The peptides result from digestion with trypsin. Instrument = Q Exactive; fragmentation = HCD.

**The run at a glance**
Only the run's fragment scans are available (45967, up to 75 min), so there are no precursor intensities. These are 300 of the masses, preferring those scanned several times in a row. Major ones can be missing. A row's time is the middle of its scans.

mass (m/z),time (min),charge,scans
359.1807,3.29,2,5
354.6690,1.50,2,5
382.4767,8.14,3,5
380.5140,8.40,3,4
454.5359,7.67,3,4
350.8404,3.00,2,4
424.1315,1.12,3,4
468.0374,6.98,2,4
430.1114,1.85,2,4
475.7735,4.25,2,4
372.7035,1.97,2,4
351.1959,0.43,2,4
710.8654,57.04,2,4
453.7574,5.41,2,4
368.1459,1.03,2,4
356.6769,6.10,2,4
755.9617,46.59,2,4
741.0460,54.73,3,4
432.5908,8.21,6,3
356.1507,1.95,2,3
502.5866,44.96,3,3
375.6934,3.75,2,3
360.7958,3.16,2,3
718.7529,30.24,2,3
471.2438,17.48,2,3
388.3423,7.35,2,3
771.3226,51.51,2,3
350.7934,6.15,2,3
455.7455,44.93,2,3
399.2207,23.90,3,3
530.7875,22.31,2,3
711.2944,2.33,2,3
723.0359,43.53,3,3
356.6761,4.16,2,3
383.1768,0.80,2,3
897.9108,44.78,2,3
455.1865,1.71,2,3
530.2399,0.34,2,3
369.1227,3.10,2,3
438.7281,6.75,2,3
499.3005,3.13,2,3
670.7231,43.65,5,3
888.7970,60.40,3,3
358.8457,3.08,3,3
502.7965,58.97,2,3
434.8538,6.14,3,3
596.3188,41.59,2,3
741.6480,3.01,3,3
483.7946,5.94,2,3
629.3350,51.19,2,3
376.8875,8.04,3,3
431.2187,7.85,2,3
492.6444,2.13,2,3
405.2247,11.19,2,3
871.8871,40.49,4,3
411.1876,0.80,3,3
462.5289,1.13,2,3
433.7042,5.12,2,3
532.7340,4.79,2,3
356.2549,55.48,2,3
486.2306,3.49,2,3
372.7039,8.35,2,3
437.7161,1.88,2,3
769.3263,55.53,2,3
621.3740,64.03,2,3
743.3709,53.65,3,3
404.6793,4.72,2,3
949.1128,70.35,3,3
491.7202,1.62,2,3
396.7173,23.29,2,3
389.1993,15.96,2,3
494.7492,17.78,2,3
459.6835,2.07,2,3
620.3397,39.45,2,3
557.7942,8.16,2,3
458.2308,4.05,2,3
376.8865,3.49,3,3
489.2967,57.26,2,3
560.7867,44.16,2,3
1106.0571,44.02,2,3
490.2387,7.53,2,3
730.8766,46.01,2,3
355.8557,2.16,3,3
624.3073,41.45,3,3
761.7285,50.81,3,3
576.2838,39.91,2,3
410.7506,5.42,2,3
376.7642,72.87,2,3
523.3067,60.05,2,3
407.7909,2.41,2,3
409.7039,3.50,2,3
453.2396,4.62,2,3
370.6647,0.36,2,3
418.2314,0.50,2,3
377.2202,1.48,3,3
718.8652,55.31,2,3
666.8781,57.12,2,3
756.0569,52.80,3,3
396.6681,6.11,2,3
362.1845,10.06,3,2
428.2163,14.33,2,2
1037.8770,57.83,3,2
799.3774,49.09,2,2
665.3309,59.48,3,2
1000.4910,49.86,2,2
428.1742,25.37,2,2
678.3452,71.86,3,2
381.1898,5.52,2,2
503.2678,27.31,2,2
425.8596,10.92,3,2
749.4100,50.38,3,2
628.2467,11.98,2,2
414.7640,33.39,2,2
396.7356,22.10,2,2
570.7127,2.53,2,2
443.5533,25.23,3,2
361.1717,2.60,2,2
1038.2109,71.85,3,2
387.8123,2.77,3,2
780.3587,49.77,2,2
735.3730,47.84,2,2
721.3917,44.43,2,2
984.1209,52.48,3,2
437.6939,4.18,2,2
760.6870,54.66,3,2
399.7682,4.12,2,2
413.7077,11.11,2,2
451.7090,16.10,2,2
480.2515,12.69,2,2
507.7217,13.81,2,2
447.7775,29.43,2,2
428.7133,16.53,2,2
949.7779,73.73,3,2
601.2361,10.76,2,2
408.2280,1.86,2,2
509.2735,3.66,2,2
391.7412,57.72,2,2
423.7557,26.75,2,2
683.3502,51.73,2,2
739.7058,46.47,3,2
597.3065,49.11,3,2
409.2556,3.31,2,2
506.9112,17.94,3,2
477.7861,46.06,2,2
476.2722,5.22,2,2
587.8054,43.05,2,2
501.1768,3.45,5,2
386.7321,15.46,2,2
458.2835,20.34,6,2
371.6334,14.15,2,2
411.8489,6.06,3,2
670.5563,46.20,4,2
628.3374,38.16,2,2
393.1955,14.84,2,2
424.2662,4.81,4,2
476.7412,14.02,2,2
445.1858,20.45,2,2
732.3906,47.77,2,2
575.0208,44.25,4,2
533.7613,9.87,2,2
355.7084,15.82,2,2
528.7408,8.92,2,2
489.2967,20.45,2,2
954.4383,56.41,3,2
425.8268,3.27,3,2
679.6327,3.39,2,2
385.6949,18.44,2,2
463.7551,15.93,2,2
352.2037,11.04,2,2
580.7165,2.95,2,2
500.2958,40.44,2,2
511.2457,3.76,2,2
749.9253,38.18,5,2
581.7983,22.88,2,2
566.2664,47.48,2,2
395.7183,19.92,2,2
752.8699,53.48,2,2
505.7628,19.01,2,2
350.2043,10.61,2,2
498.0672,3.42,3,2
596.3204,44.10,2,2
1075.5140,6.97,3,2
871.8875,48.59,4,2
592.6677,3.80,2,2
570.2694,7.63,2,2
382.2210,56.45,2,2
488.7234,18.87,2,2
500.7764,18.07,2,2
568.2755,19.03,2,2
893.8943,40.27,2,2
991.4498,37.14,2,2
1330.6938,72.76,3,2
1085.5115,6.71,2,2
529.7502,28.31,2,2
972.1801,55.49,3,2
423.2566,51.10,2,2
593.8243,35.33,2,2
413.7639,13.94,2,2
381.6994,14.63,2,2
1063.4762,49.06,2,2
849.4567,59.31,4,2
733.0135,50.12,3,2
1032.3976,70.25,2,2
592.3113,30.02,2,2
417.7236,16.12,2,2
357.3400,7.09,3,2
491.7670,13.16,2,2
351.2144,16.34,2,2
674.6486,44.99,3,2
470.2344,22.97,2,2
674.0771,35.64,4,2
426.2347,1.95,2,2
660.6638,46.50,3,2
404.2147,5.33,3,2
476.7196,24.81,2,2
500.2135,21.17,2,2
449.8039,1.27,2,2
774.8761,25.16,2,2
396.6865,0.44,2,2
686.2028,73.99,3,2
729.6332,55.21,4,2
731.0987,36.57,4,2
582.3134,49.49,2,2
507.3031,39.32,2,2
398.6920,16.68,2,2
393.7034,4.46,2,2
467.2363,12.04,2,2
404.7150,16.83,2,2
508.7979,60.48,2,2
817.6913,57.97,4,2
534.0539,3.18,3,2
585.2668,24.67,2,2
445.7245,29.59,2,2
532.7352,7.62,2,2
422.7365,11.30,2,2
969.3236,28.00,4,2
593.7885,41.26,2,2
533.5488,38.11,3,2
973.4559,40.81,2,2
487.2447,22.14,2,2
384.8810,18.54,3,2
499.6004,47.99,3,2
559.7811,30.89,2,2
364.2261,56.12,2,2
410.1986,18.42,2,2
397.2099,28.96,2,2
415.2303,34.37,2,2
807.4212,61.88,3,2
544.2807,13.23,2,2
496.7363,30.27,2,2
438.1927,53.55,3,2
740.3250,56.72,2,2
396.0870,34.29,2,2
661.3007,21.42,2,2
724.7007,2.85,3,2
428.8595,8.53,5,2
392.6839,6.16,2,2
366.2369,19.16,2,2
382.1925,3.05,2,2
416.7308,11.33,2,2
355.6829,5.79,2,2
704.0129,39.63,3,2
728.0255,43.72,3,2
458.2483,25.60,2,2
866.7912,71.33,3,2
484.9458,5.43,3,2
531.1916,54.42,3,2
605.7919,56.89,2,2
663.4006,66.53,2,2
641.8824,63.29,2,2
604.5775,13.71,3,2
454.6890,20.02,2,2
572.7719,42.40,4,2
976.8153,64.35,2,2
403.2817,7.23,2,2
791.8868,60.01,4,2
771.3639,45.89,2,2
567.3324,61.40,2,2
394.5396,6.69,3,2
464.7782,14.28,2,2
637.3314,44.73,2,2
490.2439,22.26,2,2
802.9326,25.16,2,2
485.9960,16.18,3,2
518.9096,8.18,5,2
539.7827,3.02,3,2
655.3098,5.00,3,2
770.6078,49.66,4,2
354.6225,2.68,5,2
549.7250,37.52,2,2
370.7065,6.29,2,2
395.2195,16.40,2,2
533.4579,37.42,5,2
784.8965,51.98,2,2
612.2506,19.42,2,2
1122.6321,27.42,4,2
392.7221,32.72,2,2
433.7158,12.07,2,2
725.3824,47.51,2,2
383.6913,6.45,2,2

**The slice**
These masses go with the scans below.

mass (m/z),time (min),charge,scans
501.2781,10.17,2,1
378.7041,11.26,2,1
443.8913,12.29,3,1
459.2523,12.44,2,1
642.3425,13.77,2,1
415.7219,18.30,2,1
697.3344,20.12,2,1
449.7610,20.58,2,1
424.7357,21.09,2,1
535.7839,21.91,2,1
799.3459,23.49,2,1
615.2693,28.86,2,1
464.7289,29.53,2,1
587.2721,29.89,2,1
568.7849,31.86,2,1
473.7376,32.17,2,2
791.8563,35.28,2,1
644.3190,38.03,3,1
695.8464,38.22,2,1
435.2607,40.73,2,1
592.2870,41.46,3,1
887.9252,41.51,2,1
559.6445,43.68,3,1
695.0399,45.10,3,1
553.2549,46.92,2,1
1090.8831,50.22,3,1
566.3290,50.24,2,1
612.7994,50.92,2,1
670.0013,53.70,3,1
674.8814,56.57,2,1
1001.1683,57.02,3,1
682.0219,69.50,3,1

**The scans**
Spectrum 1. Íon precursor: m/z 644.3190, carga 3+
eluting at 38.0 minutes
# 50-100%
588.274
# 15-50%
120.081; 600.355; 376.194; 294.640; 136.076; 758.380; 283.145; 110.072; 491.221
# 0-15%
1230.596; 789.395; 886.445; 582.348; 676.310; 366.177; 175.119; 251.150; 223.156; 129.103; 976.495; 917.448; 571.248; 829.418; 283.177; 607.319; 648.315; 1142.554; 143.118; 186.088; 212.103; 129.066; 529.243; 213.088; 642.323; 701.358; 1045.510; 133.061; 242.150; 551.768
Peak identities:
m/z 175.119: y1 +R
m/z 376.194: y3 +SN
m/z 491.221: y4 +D
m/z 588.274: y5 +P
m/z 294.640: y5 2+
m/z 701.358: y6 +L
m/z 758.380: y7 +G
m/z 829.418: y8 +A
m/z 886.445: y9 +G
m/z 1142.554: y11 +QQ
m/z 676.310: b5
m/z 789.395: b6 +I
m/z 917.448: b7 +Q
m/z 1045.510: b8 +Q
m/z 551.768: b9 2+ +G
m/z 1230.596: b11 +AG
m/z 571.248: y5-NH3
m/z 283.145: a2
m/z 648.315: a5
m/z 129.066: GA internal
m/z 186.088: QG internal
m/z 213.088: PD internal
m/z 223.156: LH-CO internal
m/z 242.150: IQ internal
m/z 251.150: LH internal
m/z 366.177: DLH internal
m/z 529.243: YDLH internal
m/z 110.072: immonium H
m/z 120.081: immonium F
m/z 136.076: immonium Y
Peptide call: FYDLHIQQGAGLPDSNR
How sure: 0.99
Next best: none found

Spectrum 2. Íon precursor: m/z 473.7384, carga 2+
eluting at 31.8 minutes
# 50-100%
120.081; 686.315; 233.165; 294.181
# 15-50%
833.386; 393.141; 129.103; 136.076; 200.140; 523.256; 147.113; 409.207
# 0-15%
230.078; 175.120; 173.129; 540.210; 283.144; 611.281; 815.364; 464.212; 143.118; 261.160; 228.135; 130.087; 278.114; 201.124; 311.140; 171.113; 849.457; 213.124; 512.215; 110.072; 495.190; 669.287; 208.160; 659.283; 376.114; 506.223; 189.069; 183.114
Peak identities:
m/z 147.113: y1 +K
m/z 294.181: y2 +F
m/z 409.207: y3 +D
m/z 523.256: y4 +N
m/z 686.315: y5 +Y
m/z 833.386: y6 +F
m/z 261.160: b2 +IF
m/z 129.103: y1-H2O
m/z 130.087: y1-NH3
m/z 506.223: y4-NH3
m/z 669.287: y5-NH3
m/z 815.364: y6-H2O
m/z 233.165: a2
m/z 230.078: ND internal
m/z 278.114: YN internal
m/z 283.144: FY-CO internal
m/z 311.140: FY internal
m/z 393.141: YND internal
m/z 540.210: FYND internal
m/z 120.081: immonium F
m/z 136.076: immonium Y
Peptide call: IFYNDFK
How sure: 0.99
Next best: none found

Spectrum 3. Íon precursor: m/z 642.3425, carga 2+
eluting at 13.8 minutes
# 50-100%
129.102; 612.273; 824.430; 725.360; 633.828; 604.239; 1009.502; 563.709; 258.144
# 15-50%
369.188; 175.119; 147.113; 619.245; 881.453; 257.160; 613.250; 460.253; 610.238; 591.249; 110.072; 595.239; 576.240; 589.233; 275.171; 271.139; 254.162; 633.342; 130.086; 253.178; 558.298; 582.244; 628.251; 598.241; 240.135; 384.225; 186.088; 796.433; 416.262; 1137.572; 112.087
Peak identities:
m/z 147.113: y1 +K
m/z 275.171: y2 +Q
m/z 460.253: y4 +GQ
m/z 254.162: b2 +RP
m/z 369.188: b3 +D
m/z 612.273: b6 +AGD
m/z 725.360: b7 +I
m/z 824.430: b8 +V
m/z 881.453: b9 +G
m/z 1009.502: b10 +Q
m/z 1137.572: b11 +Q
m/z 129.102: y1-H2O
m/z 130.086: y1-NH3
m/z 257.160: y2-H2O
m/z 258.144: y2-NH3
m/z 595.239: b6-NH3
m/z 796.433: a8
m/z 633.342: prec-H2O 2+
m/z 633.828: prec-NH3 2+
m/z 186.088: GQ internal
m/z 112.087: immonium R-NH3
Peptide call: RPDAGDIVGQQK
How sure: 0.99
Next best: none found

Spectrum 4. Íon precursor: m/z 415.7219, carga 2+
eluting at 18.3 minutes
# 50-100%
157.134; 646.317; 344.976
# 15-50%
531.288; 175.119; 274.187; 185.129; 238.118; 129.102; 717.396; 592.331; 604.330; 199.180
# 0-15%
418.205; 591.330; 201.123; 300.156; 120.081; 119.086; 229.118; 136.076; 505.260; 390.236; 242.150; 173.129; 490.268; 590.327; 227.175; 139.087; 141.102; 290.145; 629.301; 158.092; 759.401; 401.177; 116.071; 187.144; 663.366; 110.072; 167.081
Peak identities:
m/z 175.119: y1 +R
m/z 290.145: y2 +D
m/z 418.205: y3 +Q
m/z 531.288: y4 +L
m/z 646.317: y5 +D
m/z 759.401: y6 +L
m/z 185.129: b2 +AL
m/z 300.156: b3 +D
m/z 158.092: y1-NH3
m/z 401.177: y3-NH3
m/z 157.134: a2
m/z 201.123: LD-CO internal
m/z 229.118: LD internal
m/z 242.150: LQ internal
Peptide call: ALDLQDR
How sure: 0.95
Next best: none found

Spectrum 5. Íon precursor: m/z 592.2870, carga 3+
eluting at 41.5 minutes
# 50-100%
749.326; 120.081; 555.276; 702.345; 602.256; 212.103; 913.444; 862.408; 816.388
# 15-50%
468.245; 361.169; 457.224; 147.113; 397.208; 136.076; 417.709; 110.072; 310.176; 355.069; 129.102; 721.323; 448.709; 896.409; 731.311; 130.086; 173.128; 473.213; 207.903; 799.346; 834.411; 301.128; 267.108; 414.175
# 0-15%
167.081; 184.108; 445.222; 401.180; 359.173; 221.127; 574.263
Peak identities:
m/z 147.113: y1 +K
m/z 310.176: y2 +Y
m/z 397.208: y3 +S
m/z 468.245: y4 +A
m/z 555.276: y5 +S
m/z 702.345: y6 +F
m/z 816.388: y7 +N
m/z 913.444: y8 +P
m/z 457.224: y8 2+
m/z 473.213: b4
m/z 602.256: b5 +E
m/z 749.326: b6 +F
m/z 862.408: b7 +L
m/z 129.102: y1-H2O
m/z 130.086: y1-NH3
m/z 896.409: y8-NH3
m/z 448.709: y8-NH3 2+
m/z 731.311: b6-H2O
m/z 445.222: a4
m/z 574.263: a5
m/z 834.411: a7
m/z 184.108: PN-CO internal
m/z 212.103: PN internal
m/z 267.108: HE internal
m/z 301.128: YH internal
m/z 359.173: PNF internal
m/z 414.175: HEF internal
m/z 110.072: immonium H
m/z 120.081: immonium F
m/z 136.076: immonium Y
Peptide call: ATYHEFLPNFSASYK
How sure: 0.99
Next best: none found

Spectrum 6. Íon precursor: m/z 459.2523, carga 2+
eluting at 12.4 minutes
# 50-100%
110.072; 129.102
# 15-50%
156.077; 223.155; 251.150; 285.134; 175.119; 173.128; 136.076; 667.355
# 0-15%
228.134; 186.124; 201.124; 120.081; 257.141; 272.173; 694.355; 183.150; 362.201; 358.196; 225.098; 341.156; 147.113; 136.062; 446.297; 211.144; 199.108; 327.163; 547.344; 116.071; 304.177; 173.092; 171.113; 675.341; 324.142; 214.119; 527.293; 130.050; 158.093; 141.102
Peak identities: no ion series assigned
Peptide call: no peptide assigned

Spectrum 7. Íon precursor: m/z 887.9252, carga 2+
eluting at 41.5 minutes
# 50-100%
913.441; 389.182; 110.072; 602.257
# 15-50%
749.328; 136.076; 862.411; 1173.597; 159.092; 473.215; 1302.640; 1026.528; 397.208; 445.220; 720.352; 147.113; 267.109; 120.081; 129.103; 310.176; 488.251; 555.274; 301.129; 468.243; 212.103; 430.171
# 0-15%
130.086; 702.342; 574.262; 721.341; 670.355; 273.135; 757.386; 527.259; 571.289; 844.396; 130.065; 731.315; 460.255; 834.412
The same neutral mass as scan 5, at another charge and at about the same time. Recurring here: scan 5's b7, y1, y2, y3, y4, y5, y6 and y8.
Peak identities:
m/z 147.113: y1 +K
m/z 310.176: y2 +Y
m/z 397.208: y3 +S
m/z 468.243: y4 +A
m/z 555.274: y5 +S
m/z 702.342: y6 +F
m/z 913.441: y8 +PN
m/z 1026.528: y9 +L
m/z 1173.597: y10 +F
m/z 1302.640: y11 +E
m/z 720.352: y12 2+ +H
m/z 473.215: b4
m/z 602.257: b5 +E
m/z 749.328: b6 +F
m/z 862.411: b7 +L
m/z 129.103: y1-H2O
m/z 130.086: y1-NH3
m/z 731.315: b6-H2O
m/z 844.396: b7-H2O
m/z 445.220: a4
m/z 574.262: a5
m/z 834.412: a7
m/z 212.103: PN internal
m/z 267.109: HE internal
m/z 273.135: YH-CO internal
m/z 301.129: YH internal
m/z 430.171: YHE internal
m/z 527.259: HEFL internal
m/z 110.072: immonium H
m/z 120.081: immonium F
m/z 136.076: immonium Y
Peptide call: ATYHEFLPNFSASYK
How sure: 0.99
Next best: none found

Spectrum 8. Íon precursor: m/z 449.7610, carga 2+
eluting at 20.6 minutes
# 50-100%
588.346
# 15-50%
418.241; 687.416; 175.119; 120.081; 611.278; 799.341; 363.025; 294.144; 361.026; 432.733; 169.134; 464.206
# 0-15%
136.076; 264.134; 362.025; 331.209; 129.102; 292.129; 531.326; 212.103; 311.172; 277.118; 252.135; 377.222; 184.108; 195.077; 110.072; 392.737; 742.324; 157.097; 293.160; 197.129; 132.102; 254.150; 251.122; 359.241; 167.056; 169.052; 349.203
Peak identities:
m/z 175.119: y1 +R
m/z 331.209: y3 +GV
m/z 418.241: y4 +S
m/z 531.326: y5 +L
m/z 588.346: y6 +G
m/z 687.416: y7 +V
m/z 392.737: y8 2+ +P
m/z 212.103: b2 +NP
m/z 311.172: b3 +V
m/z 195.077: b2-NH3
m/z 293.160: b3-H2O
m/z 294.144: b3-NH3
m/z 184.108: a2
m/z 129.102: VG-CO internal
m/z 157.097: VG internal
m/z 169.134: PV-CO internal
m/z 197.129: PV internal
m/z 254.150: PVG internal
Peptide call: NPVGLSGVR
How sure: 0.99
Next best: none found

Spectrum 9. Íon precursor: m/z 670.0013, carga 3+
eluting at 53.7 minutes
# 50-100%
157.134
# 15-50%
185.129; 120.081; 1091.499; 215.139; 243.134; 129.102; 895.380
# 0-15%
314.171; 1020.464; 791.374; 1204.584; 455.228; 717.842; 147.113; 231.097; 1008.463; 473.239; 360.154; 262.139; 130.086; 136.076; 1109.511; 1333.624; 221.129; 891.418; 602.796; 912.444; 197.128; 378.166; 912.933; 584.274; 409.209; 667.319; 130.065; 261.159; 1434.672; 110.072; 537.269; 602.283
Peak identities:
m/z 147.113: y1 +K
m/z 262.139: y2 +D
m/z 409.209: y3 +F
m/z 537.269: y4 +Q
m/z 891.418: y7 +DKE(-h2o)
m/z 1020.464: y8 +E
m/z 1091.499: y9 +A
m/z 1204.584: y10 +I
m/z 602.796: y10 2+
m/z 1333.624: y11 +E
m/z 667.319: y11 2+
m/z 1434.672: y12 +T
m/z 717.842: y12 2+
m/z 791.374: y13 2+ +F
m/z 912.444: y15 2+ +EL
m/z 185.129: b2 +AL
m/z 314.171: b3 +E
m/z 129.102: y1-H2O
m/z 130.086: y1-NH3
m/z 157.134: a2
m/z 215.139: LE-CO internal
m/z 231.097: TE internal
m/z 243.134: LE internal
m/z 261.159: LF internal
m/z 360.154: FTE-H2O internal
m/z 378.166: FTE internal
m/z 120.081: immonium F
Peptide call: ALELFTEIAEDKE(-h2o)QFDK
How sure: 0.60
Next best: ALELFTEIAE(-h2o)DKEQFDK (prob. 0.20); ALELFTEIAED(-h2o)KEQFDK (prob. 0.10)
The site of the modification is ambiguous.

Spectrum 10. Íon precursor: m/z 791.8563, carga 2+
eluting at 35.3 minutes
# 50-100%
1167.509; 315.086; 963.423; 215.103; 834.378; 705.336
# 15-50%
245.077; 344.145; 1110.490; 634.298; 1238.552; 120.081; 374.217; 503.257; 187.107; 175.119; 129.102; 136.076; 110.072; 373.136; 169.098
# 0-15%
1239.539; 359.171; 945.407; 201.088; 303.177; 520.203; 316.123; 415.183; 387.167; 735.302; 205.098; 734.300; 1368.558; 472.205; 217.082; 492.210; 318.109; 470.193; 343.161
Peak identities:
m/z 175.119: y1 +R
m/z 303.177: y2 +Q
m/z 374.217: y3 +A
m/z 503.257: y4 +E
m/z 634.298: y5 +M
m/z 705.336: y6 +A
m/z 834.378: y7 +E
m/z 963.423: y8 +E
m/z 1110.490: y9 +F
m/z 1167.509: y10 +G
m/z 1238.552: y11 +A
m/z 215.103: b2 +VD
m/z 344.145: b3 +E
m/z 415.183: b4 +A
m/z 472.205: b5 +G
m/z 945.407: y8-H2O
m/z 187.107: a2
m/z 201.088: EA internal
m/z 205.098: GF internal
m/z 217.082: DE-CO internal
m/z 245.077: DE internal
m/z 373.136: DEAG internal
m/z 120.081: immonium F
Peptide call: VDEAGFEEAMEAQR as its M+1 isotope
How sure: 0.90
Next best: none found

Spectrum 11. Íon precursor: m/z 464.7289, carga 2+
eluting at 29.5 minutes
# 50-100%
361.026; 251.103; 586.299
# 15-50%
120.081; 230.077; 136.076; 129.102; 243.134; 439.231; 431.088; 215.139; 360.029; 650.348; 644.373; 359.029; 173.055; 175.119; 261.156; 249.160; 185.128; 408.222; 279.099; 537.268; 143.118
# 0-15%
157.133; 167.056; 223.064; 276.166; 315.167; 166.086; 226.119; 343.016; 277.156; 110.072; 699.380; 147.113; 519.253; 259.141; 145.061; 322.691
Peak identities:
m/z 175.119: y1 +R
m/z 276.166: y2 +T
m/z 439.231: y3 +Y
m/z 586.299: y4 +F
m/z 699.380: y5 +I
m/z 173.055: b2 +DG
m/z 230.077: b3 +G
m/z 259.141: y2-NH3
m/z 145.061: a2
m/z 120.081: immonium F
m/z 136.076: immonium Y
Peptide call: DGGIFYTR
How sure: 0.99
Next best: none found

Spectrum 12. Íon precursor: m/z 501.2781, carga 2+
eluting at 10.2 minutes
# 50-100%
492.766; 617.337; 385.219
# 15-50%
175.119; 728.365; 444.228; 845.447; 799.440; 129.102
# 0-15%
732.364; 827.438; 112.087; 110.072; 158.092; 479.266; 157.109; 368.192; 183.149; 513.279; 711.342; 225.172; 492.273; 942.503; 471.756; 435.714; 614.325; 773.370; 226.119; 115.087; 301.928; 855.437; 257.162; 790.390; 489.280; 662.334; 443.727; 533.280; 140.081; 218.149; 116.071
Peak identities:
m/z 175.119: y1 +R
m/z 489.280: y4 +TNV
m/z 617.337: y5 +Q
m/z 732.364: y6 +D
m/z 845.447: y7 +I
m/z 385.219: b3 +RID
m/z 513.279: b4 +Q
m/z 614.325: b5 +T
m/z 728.365: b6 +N
m/z 827.438: b7 +V
m/z 157.109: y1-H2O
m/z 158.092: y1-NH3
m/z 257.162: y2-NH3
m/z 368.192: b3-NH3
m/z 711.342: b6-NH3
m/z 799.440: a7
m/z 492.273: prec-H2O 2+
m/z 492.766: prec-NH3 2+
m/z 112.087: immonium R-NH3
Peptide call: RIDQTNVR
How sure: 0.99
Next best: none found

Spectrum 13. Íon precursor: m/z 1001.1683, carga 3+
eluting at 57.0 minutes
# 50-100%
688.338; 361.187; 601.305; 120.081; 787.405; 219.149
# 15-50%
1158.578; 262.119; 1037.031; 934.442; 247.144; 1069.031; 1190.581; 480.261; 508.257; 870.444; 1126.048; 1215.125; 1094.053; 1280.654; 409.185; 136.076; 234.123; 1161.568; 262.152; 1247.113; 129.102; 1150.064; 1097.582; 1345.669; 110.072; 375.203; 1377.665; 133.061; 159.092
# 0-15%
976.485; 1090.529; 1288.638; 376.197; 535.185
Peak identities:
m/z 262.152: y2 +SR
m/z 376.197: y3 +N
m/z 601.305: y5 +PQ
m/z 688.338: y6 +S
m/z 787.405: y7 +V
m/z 934.442: y8 +M(ox)
m/z 1161.568: y10 +NL
m/z 1069.031: y18 2+
m/z 1126.048: y19 2+ +N
m/z 1190.581: y20 2+ +E
m/z 1247.113: y21 2+ +I
m/z 1377.665: y23 2+ +NF
m/z 247.144: b2 +VF
m/z 361.187: b3 +N
m/z 508.257: b4 +F
m/z 1280.654: b10
m/z 870.444: y8-CH4SO
m/z 1037.031: y18-CH4SO 2+
m/z 1094.053: y19-CH4SO 2+
m/z 1158.578: y20-CH4SO 2+
m/z 1345.669: y23-CH4SO 2+
m/z 219.149: a2
m/z 480.261: a4
m/z 234.123: FN-CO internal
m/z 262.119: FN internal
m/z 375.203: NFI internal
m/z 409.185: FNF internal
m/z 120.081: immonium F
m/z 136.076: immonium Y
Peptide call: VFNFIENPYRPVTFDNLM(ox)VSPQNSR as its M+1 isotope
How sure: 0.99
Next best: none found

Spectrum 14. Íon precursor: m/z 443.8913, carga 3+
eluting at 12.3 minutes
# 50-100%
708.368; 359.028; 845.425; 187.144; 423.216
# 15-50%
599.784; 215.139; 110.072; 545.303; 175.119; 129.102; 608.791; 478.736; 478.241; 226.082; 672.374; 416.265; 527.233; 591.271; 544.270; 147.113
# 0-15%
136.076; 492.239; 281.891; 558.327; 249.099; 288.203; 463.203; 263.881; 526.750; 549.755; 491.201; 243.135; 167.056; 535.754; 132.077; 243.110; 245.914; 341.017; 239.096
Peak identities:
m/z 175.119: y1 +R
m/z 288.203: y2 +I
m/z 416.265: y3 +Q
m/z 545.303: y4 +E
m/z 708.368: y5 +Y
m/z 845.425: y6 +H
m/z 423.216: y6 2+
m/z 544.270: y8 2+ +NQ
m/z 608.791: y9 2+ +E
m/z 243.135: b2 +IE
m/z 478.241: y7-H2O 2+
m/z 478.736: y7-NH3 2+
m/z 535.754: y8-NH3 2+
m/z 599.784: y9-H2O 2+
m/z 215.139: a2
m/z 243.110: NQ internal
m/z 110.072: immonium H
m/z 136.076: immonium Y
Peptide call: IENQHYEQIR
How sure: 0.99
Next best: none found

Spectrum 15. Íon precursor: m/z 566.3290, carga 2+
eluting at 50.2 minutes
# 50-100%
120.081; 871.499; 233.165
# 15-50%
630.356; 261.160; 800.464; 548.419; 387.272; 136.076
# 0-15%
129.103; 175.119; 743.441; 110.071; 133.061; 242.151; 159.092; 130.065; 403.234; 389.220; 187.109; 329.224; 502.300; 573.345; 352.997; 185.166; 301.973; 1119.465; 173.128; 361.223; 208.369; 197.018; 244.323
Peak identities:
m/z 175.119: y1 +R
m/z 387.272: y3 +VL
m/z 743.441: y7
m/z 800.464: y8 +G
m/z 871.499: y9 +A
m/z 261.160: b2 +FL
m/z 389.220: b4 +AG
m/z 502.300: b5 +L
m/z 630.356: b7 +GA
m/z 233.165: a2
m/z 361.223: a4
m/z 242.151: LAG internal
m/z 120.081: immonium F
Peptide call: FLAGLGADVLR
How sure: 0.99
Next best: none found

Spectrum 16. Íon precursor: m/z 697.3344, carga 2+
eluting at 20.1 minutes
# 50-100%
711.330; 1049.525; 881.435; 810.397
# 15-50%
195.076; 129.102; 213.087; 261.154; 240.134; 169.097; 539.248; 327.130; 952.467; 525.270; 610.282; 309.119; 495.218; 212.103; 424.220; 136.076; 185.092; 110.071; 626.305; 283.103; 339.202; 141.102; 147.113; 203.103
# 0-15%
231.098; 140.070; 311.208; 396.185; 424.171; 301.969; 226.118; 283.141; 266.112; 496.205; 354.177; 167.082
Peak identities:
m/z 147.113: y1 +K
m/z 261.154: y2 +N
m/z 424.220: y3 +Y
m/z 539.248: y4 +D
m/z 610.282: y5 +A
m/z 711.330: y6 +T
m/z 810.397: y7 +V
m/z 881.435: y8 +A
m/z 952.467: y9 +A
m/z 1049.525: y10 +P
m/z 525.270: y10 2+
m/z 231.098: b2 +ET
m/z 129.102: y1-H2O
m/z 213.087: b2-H2O
m/z 327.130: b3-H2O
m/z 495.218: b5-H2O
m/z 496.205: b5-NH3
m/z 203.103: a2
m/z 141.102: PA-CO internal
m/z 169.097: PA internal
m/z 212.103: NP internal
m/z 240.134: PAA internal
m/z 283.141: NPA internal
m/z 339.202: PAAV internal
m/z 354.177: NPAA internal
m/z 136.076: immonium Y
Peptide call: ETNPAAVTADYNK
How sure: 0.99
Next best: none found

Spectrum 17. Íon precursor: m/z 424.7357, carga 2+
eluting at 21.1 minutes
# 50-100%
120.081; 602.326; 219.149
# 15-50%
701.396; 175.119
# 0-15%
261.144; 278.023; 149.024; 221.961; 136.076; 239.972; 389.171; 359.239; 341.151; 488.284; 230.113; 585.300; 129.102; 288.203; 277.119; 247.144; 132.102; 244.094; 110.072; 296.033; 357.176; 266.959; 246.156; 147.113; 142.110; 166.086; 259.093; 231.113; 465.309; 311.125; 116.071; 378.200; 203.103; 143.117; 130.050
Peak identities:
m/z 175.119: y1 +R
m/z 246.156: y2 +A
m/z 359.239: y3 +L
m/z 488.284: y4 +E
m/z 602.326: y5 +N
m/z 701.396: y6 +V
m/z 247.144: b2 +FV
m/z 585.300: b5-H2O
m/z 219.149: a2
m/z 244.094: NE internal
m/z 357.176: NEL internal
m/z 120.081: immonium F
Peptide call: FVNELAR
How sure: 0.99
Next best: none found

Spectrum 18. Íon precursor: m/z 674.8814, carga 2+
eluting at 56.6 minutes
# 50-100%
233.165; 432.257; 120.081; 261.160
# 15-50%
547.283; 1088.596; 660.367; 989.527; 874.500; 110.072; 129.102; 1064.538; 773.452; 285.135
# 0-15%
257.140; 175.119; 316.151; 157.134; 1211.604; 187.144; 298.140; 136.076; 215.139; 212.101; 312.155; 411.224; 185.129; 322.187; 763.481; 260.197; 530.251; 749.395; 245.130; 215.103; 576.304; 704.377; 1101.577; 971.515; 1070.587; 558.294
Peak identities:
m/z 175.119: y1 +R
m/z 432.257: y4 +GLS
m/z 547.283: y5 +N(deam)
m/z 660.367: y6 +I
m/z 773.452: y7 +L
m/z 874.500: y8 +T
m/z 989.527: y9 +D
m/z 1088.596: y10 +V
m/z 261.160: b2 +FI
m/z 576.304: b5 +VDT
m/z 971.515: y9-H2O
m/z 558.294: b5-H2O
m/z 1070.587: b10-NH3
m/z 233.165: a2
m/z 187.144: TL-CO internal
m/z 215.103: VD internal
m/z 215.139: TL internal
m/z 298.140: VDT-H2O internal
m/z 316.151: VDT internal
m/z 120.081: immonium F
Peptide call: FIVDTLIN(deam)GLSR
How sure: 0.99
Next best: none found

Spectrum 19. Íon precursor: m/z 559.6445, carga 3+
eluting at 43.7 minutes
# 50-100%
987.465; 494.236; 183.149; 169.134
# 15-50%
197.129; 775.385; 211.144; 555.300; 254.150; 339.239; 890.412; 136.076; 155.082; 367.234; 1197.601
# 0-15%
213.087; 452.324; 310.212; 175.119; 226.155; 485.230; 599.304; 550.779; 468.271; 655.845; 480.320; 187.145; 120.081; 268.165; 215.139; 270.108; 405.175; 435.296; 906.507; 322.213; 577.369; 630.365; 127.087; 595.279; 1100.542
Peak identities:
m/z 175.119: y1 +R
m/z 468.271: y4 +GHV
m/z 555.300: y5 +S
m/z 775.385: y7 +GY
m/z 890.412: y8 +D
m/z 987.465: y9 +P
m/z 494.236: y9 2+
m/z 1100.542: y10 +L
m/z 550.779: y10 2+
m/z 1197.601: y11 +P
m/z 599.304: y11 2+
m/z 655.845: y12 2+ +L
m/z 268.165: b3 +LGP
m/z 367.234: b4 +V
m/z 480.320: b5 +L
m/z 577.369: b6 +P
m/z 485.230: y9-H2O 2+
m/z 339.239: a4
m/z 452.324: a5
m/z 127.087: GP-CO internal
m/z 155.082: GP internal
m/z 169.134: PV-CO internal
m/z 183.149: LP-CO internal
m/z 197.129: PV internal
m/z 211.144: LP internal
m/z 213.087: PD internal
m/z 254.150: GPV internal
m/z 270.108: PDG internal
m/z 310.212: PVL internal
m/z 136.076: immonium Y
Peptide call: LGPVLPLPDGYSGHVR
How sure: 0.99
Next best: none found

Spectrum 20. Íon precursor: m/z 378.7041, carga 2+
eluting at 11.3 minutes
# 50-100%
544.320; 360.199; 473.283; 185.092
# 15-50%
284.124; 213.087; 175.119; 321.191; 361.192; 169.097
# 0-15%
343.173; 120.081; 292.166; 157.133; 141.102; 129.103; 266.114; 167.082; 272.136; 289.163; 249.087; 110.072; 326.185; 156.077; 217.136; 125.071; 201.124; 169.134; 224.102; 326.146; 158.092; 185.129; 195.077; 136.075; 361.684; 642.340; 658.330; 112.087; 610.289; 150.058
Peak identities:
m/z 175.119: y1 +R
m/z 289.163: y2 +N
m/z 360.199: y3 +A
m/z 473.283: y4 +I
m/z 544.320: y5 +A
m/z 321.191: y6 2+ +P
m/z 213.087: b2 +DP
m/z 284.124: b3 +A
m/z 158.092: y1-NH3
m/z 272.136: y2-NH3
m/z 343.173: y3-NH3
m/z 195.077: b2-H2O
m/z 266.114: b3-H2O
m/z 185.092: a2
m/z 141.102: PA-CO internal
m/z 157.133: AI-CO internal
m/z 169.097: PA internal
m/z 185.129: AI internal
m/z 112.087: immonium R-NH3
Peptide call: DPAIANR
How sure: 0.99
Next best: none found

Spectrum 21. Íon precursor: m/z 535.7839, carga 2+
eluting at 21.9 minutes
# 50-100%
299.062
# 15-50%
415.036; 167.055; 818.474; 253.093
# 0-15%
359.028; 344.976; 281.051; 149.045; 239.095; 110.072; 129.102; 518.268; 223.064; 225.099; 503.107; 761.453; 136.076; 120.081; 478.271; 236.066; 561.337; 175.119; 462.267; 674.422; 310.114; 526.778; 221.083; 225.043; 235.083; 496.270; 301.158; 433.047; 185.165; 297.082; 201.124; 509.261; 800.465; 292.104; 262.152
Peak identities:
m/z 175.119: y1 +R
m/z 262.152: y2 +S
m/z 462.267: y4 +SL
m/z 561.337: y5 +V
m/z 674.422: y6 +L
m/z 761.453: y7 +S
m/z 818.474: y8 +G
m/z 478.271: y9 2+ +H
m/z 253.093: b2 +DH
m/z 310.114: b3 +G
m/z 800.465: y8-H2O
m/z 235.083: b2-H2O
m/z 292.104: b3-H2O
m/z 225.099: a2
m/z 526.778: prec-H2O 2+
m/z 110.072: immonium H
Peptide call: DHGSLVSLSR
How sure: 0.99
Next best: none found

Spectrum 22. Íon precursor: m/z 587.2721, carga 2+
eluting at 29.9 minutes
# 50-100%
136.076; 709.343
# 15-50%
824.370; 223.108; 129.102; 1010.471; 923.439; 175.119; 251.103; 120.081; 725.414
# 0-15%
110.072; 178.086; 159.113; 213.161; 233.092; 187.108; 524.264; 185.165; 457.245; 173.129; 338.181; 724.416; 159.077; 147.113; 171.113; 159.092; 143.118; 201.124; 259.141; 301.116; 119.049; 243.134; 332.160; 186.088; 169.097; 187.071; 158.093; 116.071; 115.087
Peak identities:
m/z 175.119: y1 +R
m/z 338.181: y2 +Y
m/z 524.264: y3 +W
m/z 709.343: y5 +GQ
m/z 824.370: y6 +D
m/z 923.439: y7 +V
m/z 1010.471: y8 +S
m/z 251.103: b2 +YS
m/z 158.093: y1-NH3
m/z 233.092: b2-H2O
m/z 332.160: b3-H2O
m/z 223.108: a2
m/z 159.113: SV-CO internal
m/z 169.097: SV-H2O internal
m/z 186.088: GQ internal
m/z 187.108: SV internal
m/z 301.116: DGQ internal
m/z 136.076: immonium Y
m/z 159.092: immonium W
Peptide call: YSVDGQWYR
How sure: 0.99
Next best: none found

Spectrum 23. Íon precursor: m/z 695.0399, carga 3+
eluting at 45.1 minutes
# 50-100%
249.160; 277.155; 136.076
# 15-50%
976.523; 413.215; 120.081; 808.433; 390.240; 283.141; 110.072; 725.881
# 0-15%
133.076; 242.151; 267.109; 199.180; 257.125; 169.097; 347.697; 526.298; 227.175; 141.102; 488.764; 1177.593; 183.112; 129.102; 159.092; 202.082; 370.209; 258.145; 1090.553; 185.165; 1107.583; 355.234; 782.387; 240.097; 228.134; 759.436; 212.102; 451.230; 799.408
Peak identities:
m/z 413.215: y3 +HEK
m/z 526.298: y4 +I
m/z 347.697: y6 2+ +PA
m/z 808.433: y7 +N
m/z 976.523: y9 +PA
m/z 488.764: y9 2+
m/z 1090.553: y10 +N
m/z 1177.593: y11 +S
m/z 277.155: b2 +YL
m/z 390.240: b3 +I
m/z 759.436: b6 +LQQ
m/z 1107.583: b9 +FSN
m/z 129.102: y1-H2O
m/z 258.145: y2-H2O
m/z 782.387: y14-NH3 2+
m/z 249.160: a2
m/z 141.102: PA-CO internal
m/z 169.097: PA internal
m/z 199.180: LI-CO internal
m/z 202.082: SN internal
m/z 212.102: NP internal
m/z 227.175: LI internal
m/z 242.151: LQ internal
m/z 257.125: QQ internal
m/z 267.109: HE internal
m/z 283.141: NPA internal
m/z 355.234: ILQ internal
m/z 370.209: LQQ internal
m/z 451.230: AIHE internal
m/z 110.072: immonium H
m/z 120.081: immonium F
m/z 136.076: immonium Y
Peptide call: YLILQQFSNPANPAIHEK
How sure: 0.99
Next best: none found

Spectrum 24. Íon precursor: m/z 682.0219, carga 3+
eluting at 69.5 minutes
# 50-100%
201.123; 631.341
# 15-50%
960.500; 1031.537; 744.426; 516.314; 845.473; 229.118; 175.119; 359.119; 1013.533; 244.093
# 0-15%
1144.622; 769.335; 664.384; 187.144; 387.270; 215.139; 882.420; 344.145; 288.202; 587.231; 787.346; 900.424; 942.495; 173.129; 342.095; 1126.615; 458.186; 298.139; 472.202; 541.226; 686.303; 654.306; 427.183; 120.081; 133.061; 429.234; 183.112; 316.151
Peak identities:
m/z 175.119: y1 +R
m/z 288.202: y2 +L
m/z 387.270: y3 +V
m/z 516.314: y4 +E
m/z 631.341: y5 +D
m/z 744.426: y6 +L
m/z 845.473: y7 +T
m/z 960.500: y8 +D
m/z 1031.537: y9 +A
m/z 1144.622: y10 +L
m/z 229.118: b2 +DI
m/z 344.145: b3 +D
m/z 472.202: b4 +Q
m/z 587.231: b5 +D
m/z 686.303: b6 +V
m/z 787.346: b7 +T
m/z 900.424: b8 +L
m/z 942.495: y8-H2O
m/z 1126.615: y10-H2O
m/z 769.335: b7-H2O
m/z 882.420: b8-H2O
m/z 201.123: a2
m/z 316.151: a3
m/z 187.144: TL-CO internal
m/z 215.139: TL internal
m/z 244.093: DQ internal
m/z 359.119: DQD internal
m/z 429.234: DVTL internal
m/z 458.186: DQDV internal
Peptide call: DIDQDVTLLADTLDEVLR
How sure: 0.99
Next best: none found

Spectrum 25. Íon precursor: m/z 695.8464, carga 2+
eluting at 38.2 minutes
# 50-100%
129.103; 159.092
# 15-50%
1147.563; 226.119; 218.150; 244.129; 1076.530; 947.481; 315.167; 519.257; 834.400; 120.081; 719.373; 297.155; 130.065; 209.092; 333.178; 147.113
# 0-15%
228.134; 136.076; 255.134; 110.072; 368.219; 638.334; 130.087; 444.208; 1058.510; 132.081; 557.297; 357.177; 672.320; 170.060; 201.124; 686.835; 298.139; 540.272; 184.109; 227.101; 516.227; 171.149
Peak identities:
m/z 147.113: y1 +K
m/z 218.150: y2 +A
m/z 333.178: y3 +D
m/z 519.257: y4 +W
m/z 719.373: y6 +SL
m/z 834.400: y7 +D
m/z 947.481: y8 +L
m/z 1076.530: y9 +E
m/z 1147.563: y10 +A
m/z 638.334: y11 2+ +K
m/z 244.129: b2 +DK
m/z 315.167: b3 +A
m/z 444.208: b4 +E
m/z 557.297: b5 +L
m/z 672.320: b6 +D
m/z 1058.510: b9 +SLW
m/z 129.103: y1-H2O
m/z 130.087: y1-NH3
m/z 201.124: y2-NH3
m/z 226.119: b2-H2O
m/z 227.101: b2-NH3
m/z 297.155: b3-H2O
m/z 298.139: b3-NH3
m/z 540.272: b5-NH3
m/z 686.835: prec-H2O 2+
m/z 159.092: immonium W
Peptide call: DKAELDSLWDAK
How sure: 0.99
Next best: none found

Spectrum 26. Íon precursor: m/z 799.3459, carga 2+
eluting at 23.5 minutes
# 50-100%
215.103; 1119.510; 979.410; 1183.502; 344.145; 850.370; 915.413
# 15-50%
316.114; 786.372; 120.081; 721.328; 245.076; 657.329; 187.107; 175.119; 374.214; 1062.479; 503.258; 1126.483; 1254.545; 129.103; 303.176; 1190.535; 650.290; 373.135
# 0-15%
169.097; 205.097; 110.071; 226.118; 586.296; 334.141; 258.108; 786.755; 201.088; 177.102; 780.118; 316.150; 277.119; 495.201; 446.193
Peak identities:
m/z 175.119: y1 +R
m/z 303.176: y2 +Q
m/z 374.214: y3 +A
m/z 503.258: y4 +E
m/z 650.290: y5 +M(ox)
m/z 721.328: y6 +A
m/z 850.370: y7 +E
m/z 979.410: y8 +E
m/z 1126.483: y9 +F
m/z 1183.502: y10 +G
m/z 1254.545: y11 +A
m/z 215.103: b2 +VD
m/z 344.145: b3 +E
m/z 586.296: y5-CH4SO
m/z 657.329: y6-CH4SO
m/z 786.372: y7-CH4SO
m/z 915.413: y8-CH4SO
m/z 1062.479: y9-CH4SO
m/z 1119.510: y10-CH4SO
m/z 1190.535: y11-CH4SO
m/z 187.107: a2
m/z 316.150: a3
m/z 177.102: GF-CO internal
m/z 201.088: EA internal
m/z 205.097: GF internal
m/z 245.076: DE internal
m/z 258.108: EAG internal
m/z 277.119: FE internal
m/z 316.114: DEA internal
m/z 334.141: GFE internal
m/z 373.135: DEAG internal
m/z 120.081: immonium F
Peptide call: VDEAGFEEAM(ox)EAQR
How sure: 0.99
Next best: none found

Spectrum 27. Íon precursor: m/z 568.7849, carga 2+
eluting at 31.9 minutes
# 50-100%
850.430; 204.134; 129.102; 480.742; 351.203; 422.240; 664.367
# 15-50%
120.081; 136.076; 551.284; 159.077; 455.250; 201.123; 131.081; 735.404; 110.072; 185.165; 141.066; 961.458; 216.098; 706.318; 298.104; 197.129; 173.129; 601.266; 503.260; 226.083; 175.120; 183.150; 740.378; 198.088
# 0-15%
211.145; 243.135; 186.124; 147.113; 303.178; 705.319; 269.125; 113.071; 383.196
Peak identities:
m/z 147.113: y1 +K
m/z 204.134: y2 +G
m/z 351.203: y3 +F
m/z 422.240: y4 +A
m/z 551.284: y5 +E
m/z 664.367: y6 +L
m/z 735.404: y7 +A
m/z 850.430: y8 +N(deam)
m/z 159.077: b2 +AS
m/z 129.102: y1-H2O
m/z 186.124: y2-H2O
m/z 961.458: y9-NH3
m/z 480.742: y9-H2O 2+
m/z 141.066: b2-H2O
m/z 269.125: b3-H2O
m/z 131.081: a2
m/z 198.088: SQ-H2O internal
m/z 216.098: SQ internal
m/z 243.135: LE internal
m/z 120.081: immonium F
Peptide call: ASQN(deam)ALEAFGK
How sure: 0.99
Next best: none found

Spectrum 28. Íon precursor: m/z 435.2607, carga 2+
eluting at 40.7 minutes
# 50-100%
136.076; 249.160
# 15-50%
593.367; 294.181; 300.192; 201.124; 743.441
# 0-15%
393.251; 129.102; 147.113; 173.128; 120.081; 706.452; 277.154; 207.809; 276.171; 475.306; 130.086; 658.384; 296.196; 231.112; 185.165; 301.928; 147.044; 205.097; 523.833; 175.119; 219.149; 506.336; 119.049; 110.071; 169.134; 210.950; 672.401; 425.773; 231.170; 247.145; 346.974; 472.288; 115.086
Peak identities:
m/z 147.113: y1 +K
m/z 294.181: y2 +F
m/z 393.251: y3 +V
m/z 506.336: y4 +I
m/z 593.367: y5 +S
m/z 706.452: y6 +I
m/z 277.154: b2 +YI
m/z 129.102: y1-H2O
m/z 130.086: y1-NH3
m/z 276.171: y2-H2O
m/z 249.160: a2
m/z 173.128: IS-CO internal
m/z 201.124: IS internal
m/z 219.149: VF-CO internal
m/z 247.145: VF internal
m/z 300.192: SIV internal
m/z 120.081: immonium F
m/z 136.076: immonium Y
Peptide call: YISIVFK
How sure: 0.99
Next best: none found

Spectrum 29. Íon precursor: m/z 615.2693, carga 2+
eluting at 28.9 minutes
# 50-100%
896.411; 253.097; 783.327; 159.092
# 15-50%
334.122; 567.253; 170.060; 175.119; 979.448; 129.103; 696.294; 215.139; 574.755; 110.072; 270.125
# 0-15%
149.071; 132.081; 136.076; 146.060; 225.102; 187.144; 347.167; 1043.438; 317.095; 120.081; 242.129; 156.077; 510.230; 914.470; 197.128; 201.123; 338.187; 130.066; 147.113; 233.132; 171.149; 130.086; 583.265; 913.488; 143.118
Peak identities:
m/z 175.119: y1 +R
m/z 347.167: y3 +GD
m/z 510.230: y4 +Y
m/z 567.253: y5 +G
m/z 696.294: y6 +E
m/z 783.327: y7 +S
m/z 896.411: y8 +I
m/z 1043.438: y9 +M(ox)
m/z 334.122: b2 +WM(ox)
m/z 979.448: y9-CH4SO
m/z 270.125: b2-CH4SO
m/z 583.265: prec-CH4SO 2+
m/z 201.123: IS internal
m/z 136.076: immonium Y
m/z 159.092: immonium W
Peptide call: WM(ox)ISEGYGDR
How sure: 0.99
Next best: none found

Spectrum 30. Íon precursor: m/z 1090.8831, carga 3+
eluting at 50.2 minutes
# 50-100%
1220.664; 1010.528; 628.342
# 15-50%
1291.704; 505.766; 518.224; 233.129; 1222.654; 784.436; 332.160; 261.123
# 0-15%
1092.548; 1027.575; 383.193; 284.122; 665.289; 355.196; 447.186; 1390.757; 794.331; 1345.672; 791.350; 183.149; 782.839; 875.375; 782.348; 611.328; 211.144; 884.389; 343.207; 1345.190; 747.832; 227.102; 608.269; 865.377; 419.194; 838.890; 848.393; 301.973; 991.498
Peak identities:
m/z 343.207: y3 +PAR
m/z 628.342: y6 +PST
m/z 784.436: y8 +GV
m/z 1010.528: y10 +PE
m/z 505.766: y10 2+
m/z 1220.664: y12 +PL
m/z 1291.704: y13 +A
m/z 1390.757: y14 +V
m/z 284.122: b3 +ADP
m/z 447.186: b4 +Y
m/z 518.224: b5 +A
m/z 665.289: b6 +F
m/z 794.331: b7 +E
m/z 865.377: b8 +A
m/z 884.389: b16 2+
m/z 875.375: b16-H2O 2+
m/z 419.194: a4
m/z 183.149: PL-CO internal
m/z 211.144: PL internal
m/z 227.102: PE internal
m/z 233.129: PY-CO internal
m/z 261.123: PY internal
m/z 332.160: PYA internal
m/z 383.193: PEGV internal
m/z 608.269: PYAFE internal
Peptide call: ADPYAFEAQM(ox)RPDTASLVAPLPEGVPSTPAR
How sure: 0.90
Next best: none found

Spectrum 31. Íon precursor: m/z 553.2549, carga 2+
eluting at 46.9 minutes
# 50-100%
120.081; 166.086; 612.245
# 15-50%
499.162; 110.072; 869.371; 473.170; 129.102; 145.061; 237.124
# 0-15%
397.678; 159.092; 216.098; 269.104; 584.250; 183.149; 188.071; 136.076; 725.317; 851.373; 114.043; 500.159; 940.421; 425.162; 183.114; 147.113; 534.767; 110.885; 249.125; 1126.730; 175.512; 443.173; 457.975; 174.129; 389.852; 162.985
Peak identities:
m/z 166.086: y1 +F
m/z 237.124: y2 +A
m/z 269.104: b2 +HM
m/z 499.162: b4 +DD
m/z 612.245: b5 +I
m/z 940.421: b9
m/z 397.678: b7-H2O 2+
m/z 851.373: b8-H2O
m/z 584.250: a5
m/z 145.061: SG internal
m/z 216.098: SGA internal
m/z 110.072: immonium H
m/z 120.081: immonium F
Peptide call: HMDDIISGAF
How sure: 0.99
Next best: none found

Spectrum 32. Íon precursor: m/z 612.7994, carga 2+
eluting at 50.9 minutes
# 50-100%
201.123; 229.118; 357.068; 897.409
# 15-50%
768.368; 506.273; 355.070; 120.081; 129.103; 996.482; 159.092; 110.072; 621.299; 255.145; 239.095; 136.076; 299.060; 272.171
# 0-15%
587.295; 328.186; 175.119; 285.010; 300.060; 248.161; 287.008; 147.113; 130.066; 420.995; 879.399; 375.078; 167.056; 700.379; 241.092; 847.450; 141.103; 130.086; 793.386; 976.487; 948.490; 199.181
Peak identities:
m/z 175.119: y1 +R
m/z 272.171: y2 +P
m/z 506.273: y4 +SF
m/z 621.299: y5 +D
m/z 768.368: y6 +F
m/z 897.409: y7 +E
m/z 996.482: y8 +V
m/z 229.118: b2 +DL
m/z 328.186: b3 +V
m/z 255.145: y2-NH3
m/z 879.399: y7-H2O
m/z 201.123: a2
m/z 120.081: immonium F
Peptide call: DLVEFDSFPR
How sure: 0.99
Next best: none found

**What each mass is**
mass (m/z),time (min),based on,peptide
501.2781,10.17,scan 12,RIDQTNVR
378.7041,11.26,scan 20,DPAIANR
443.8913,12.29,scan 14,IENQHYEQIR
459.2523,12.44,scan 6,not assigned
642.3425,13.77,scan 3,RPDAGDIVGQQK
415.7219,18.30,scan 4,ALDLQDR
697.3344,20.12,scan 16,ETNPAAVTADYNK
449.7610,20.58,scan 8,NPVGLSGVR
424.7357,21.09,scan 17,FVNELAR
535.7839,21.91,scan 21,DHGSLVSLSR
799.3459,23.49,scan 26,VDEAGFEEAM(ox)EAQR
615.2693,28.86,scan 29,WM(ox)ISEGYGDR
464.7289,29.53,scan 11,DGGIFYTR
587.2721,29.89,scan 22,YSVDGQWYR
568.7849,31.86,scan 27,ASQN(deam)ALEAFGK
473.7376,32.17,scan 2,IFYNDFK
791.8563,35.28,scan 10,VDEAGFEEAMEAQR as its M+1 isotope
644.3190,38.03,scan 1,FYDLHIQQGAGLPDSNR
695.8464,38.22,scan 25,DKAELDSLWDAK
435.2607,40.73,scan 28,YISIVFK
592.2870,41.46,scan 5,ATYHEFLPNFSASYK
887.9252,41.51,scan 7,ATYHEFLPNFSASYK
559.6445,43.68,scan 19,LGPVLPLPDGYSGHVR
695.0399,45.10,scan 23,YLILQQFSNPANPAIHEK
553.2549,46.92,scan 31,HMDDIISGAF
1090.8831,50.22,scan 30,ADPYAFEAQM(ox)RPDTASLVAPLPEGVPSTPAR
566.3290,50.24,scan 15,FLAGLGADVLR
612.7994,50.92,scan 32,DLVEFDSFPR
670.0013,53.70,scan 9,ALELFTEIAEDKE(-h2o)QFDK (site uncertain)
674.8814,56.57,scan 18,FIVDTLIN(deam)GLSR
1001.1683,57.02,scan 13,VFNFIENPYRPVTFDNLM(ox)VSPQNSR as its M+1 isotope
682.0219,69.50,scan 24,DIDQDVTLLADTLDEVLR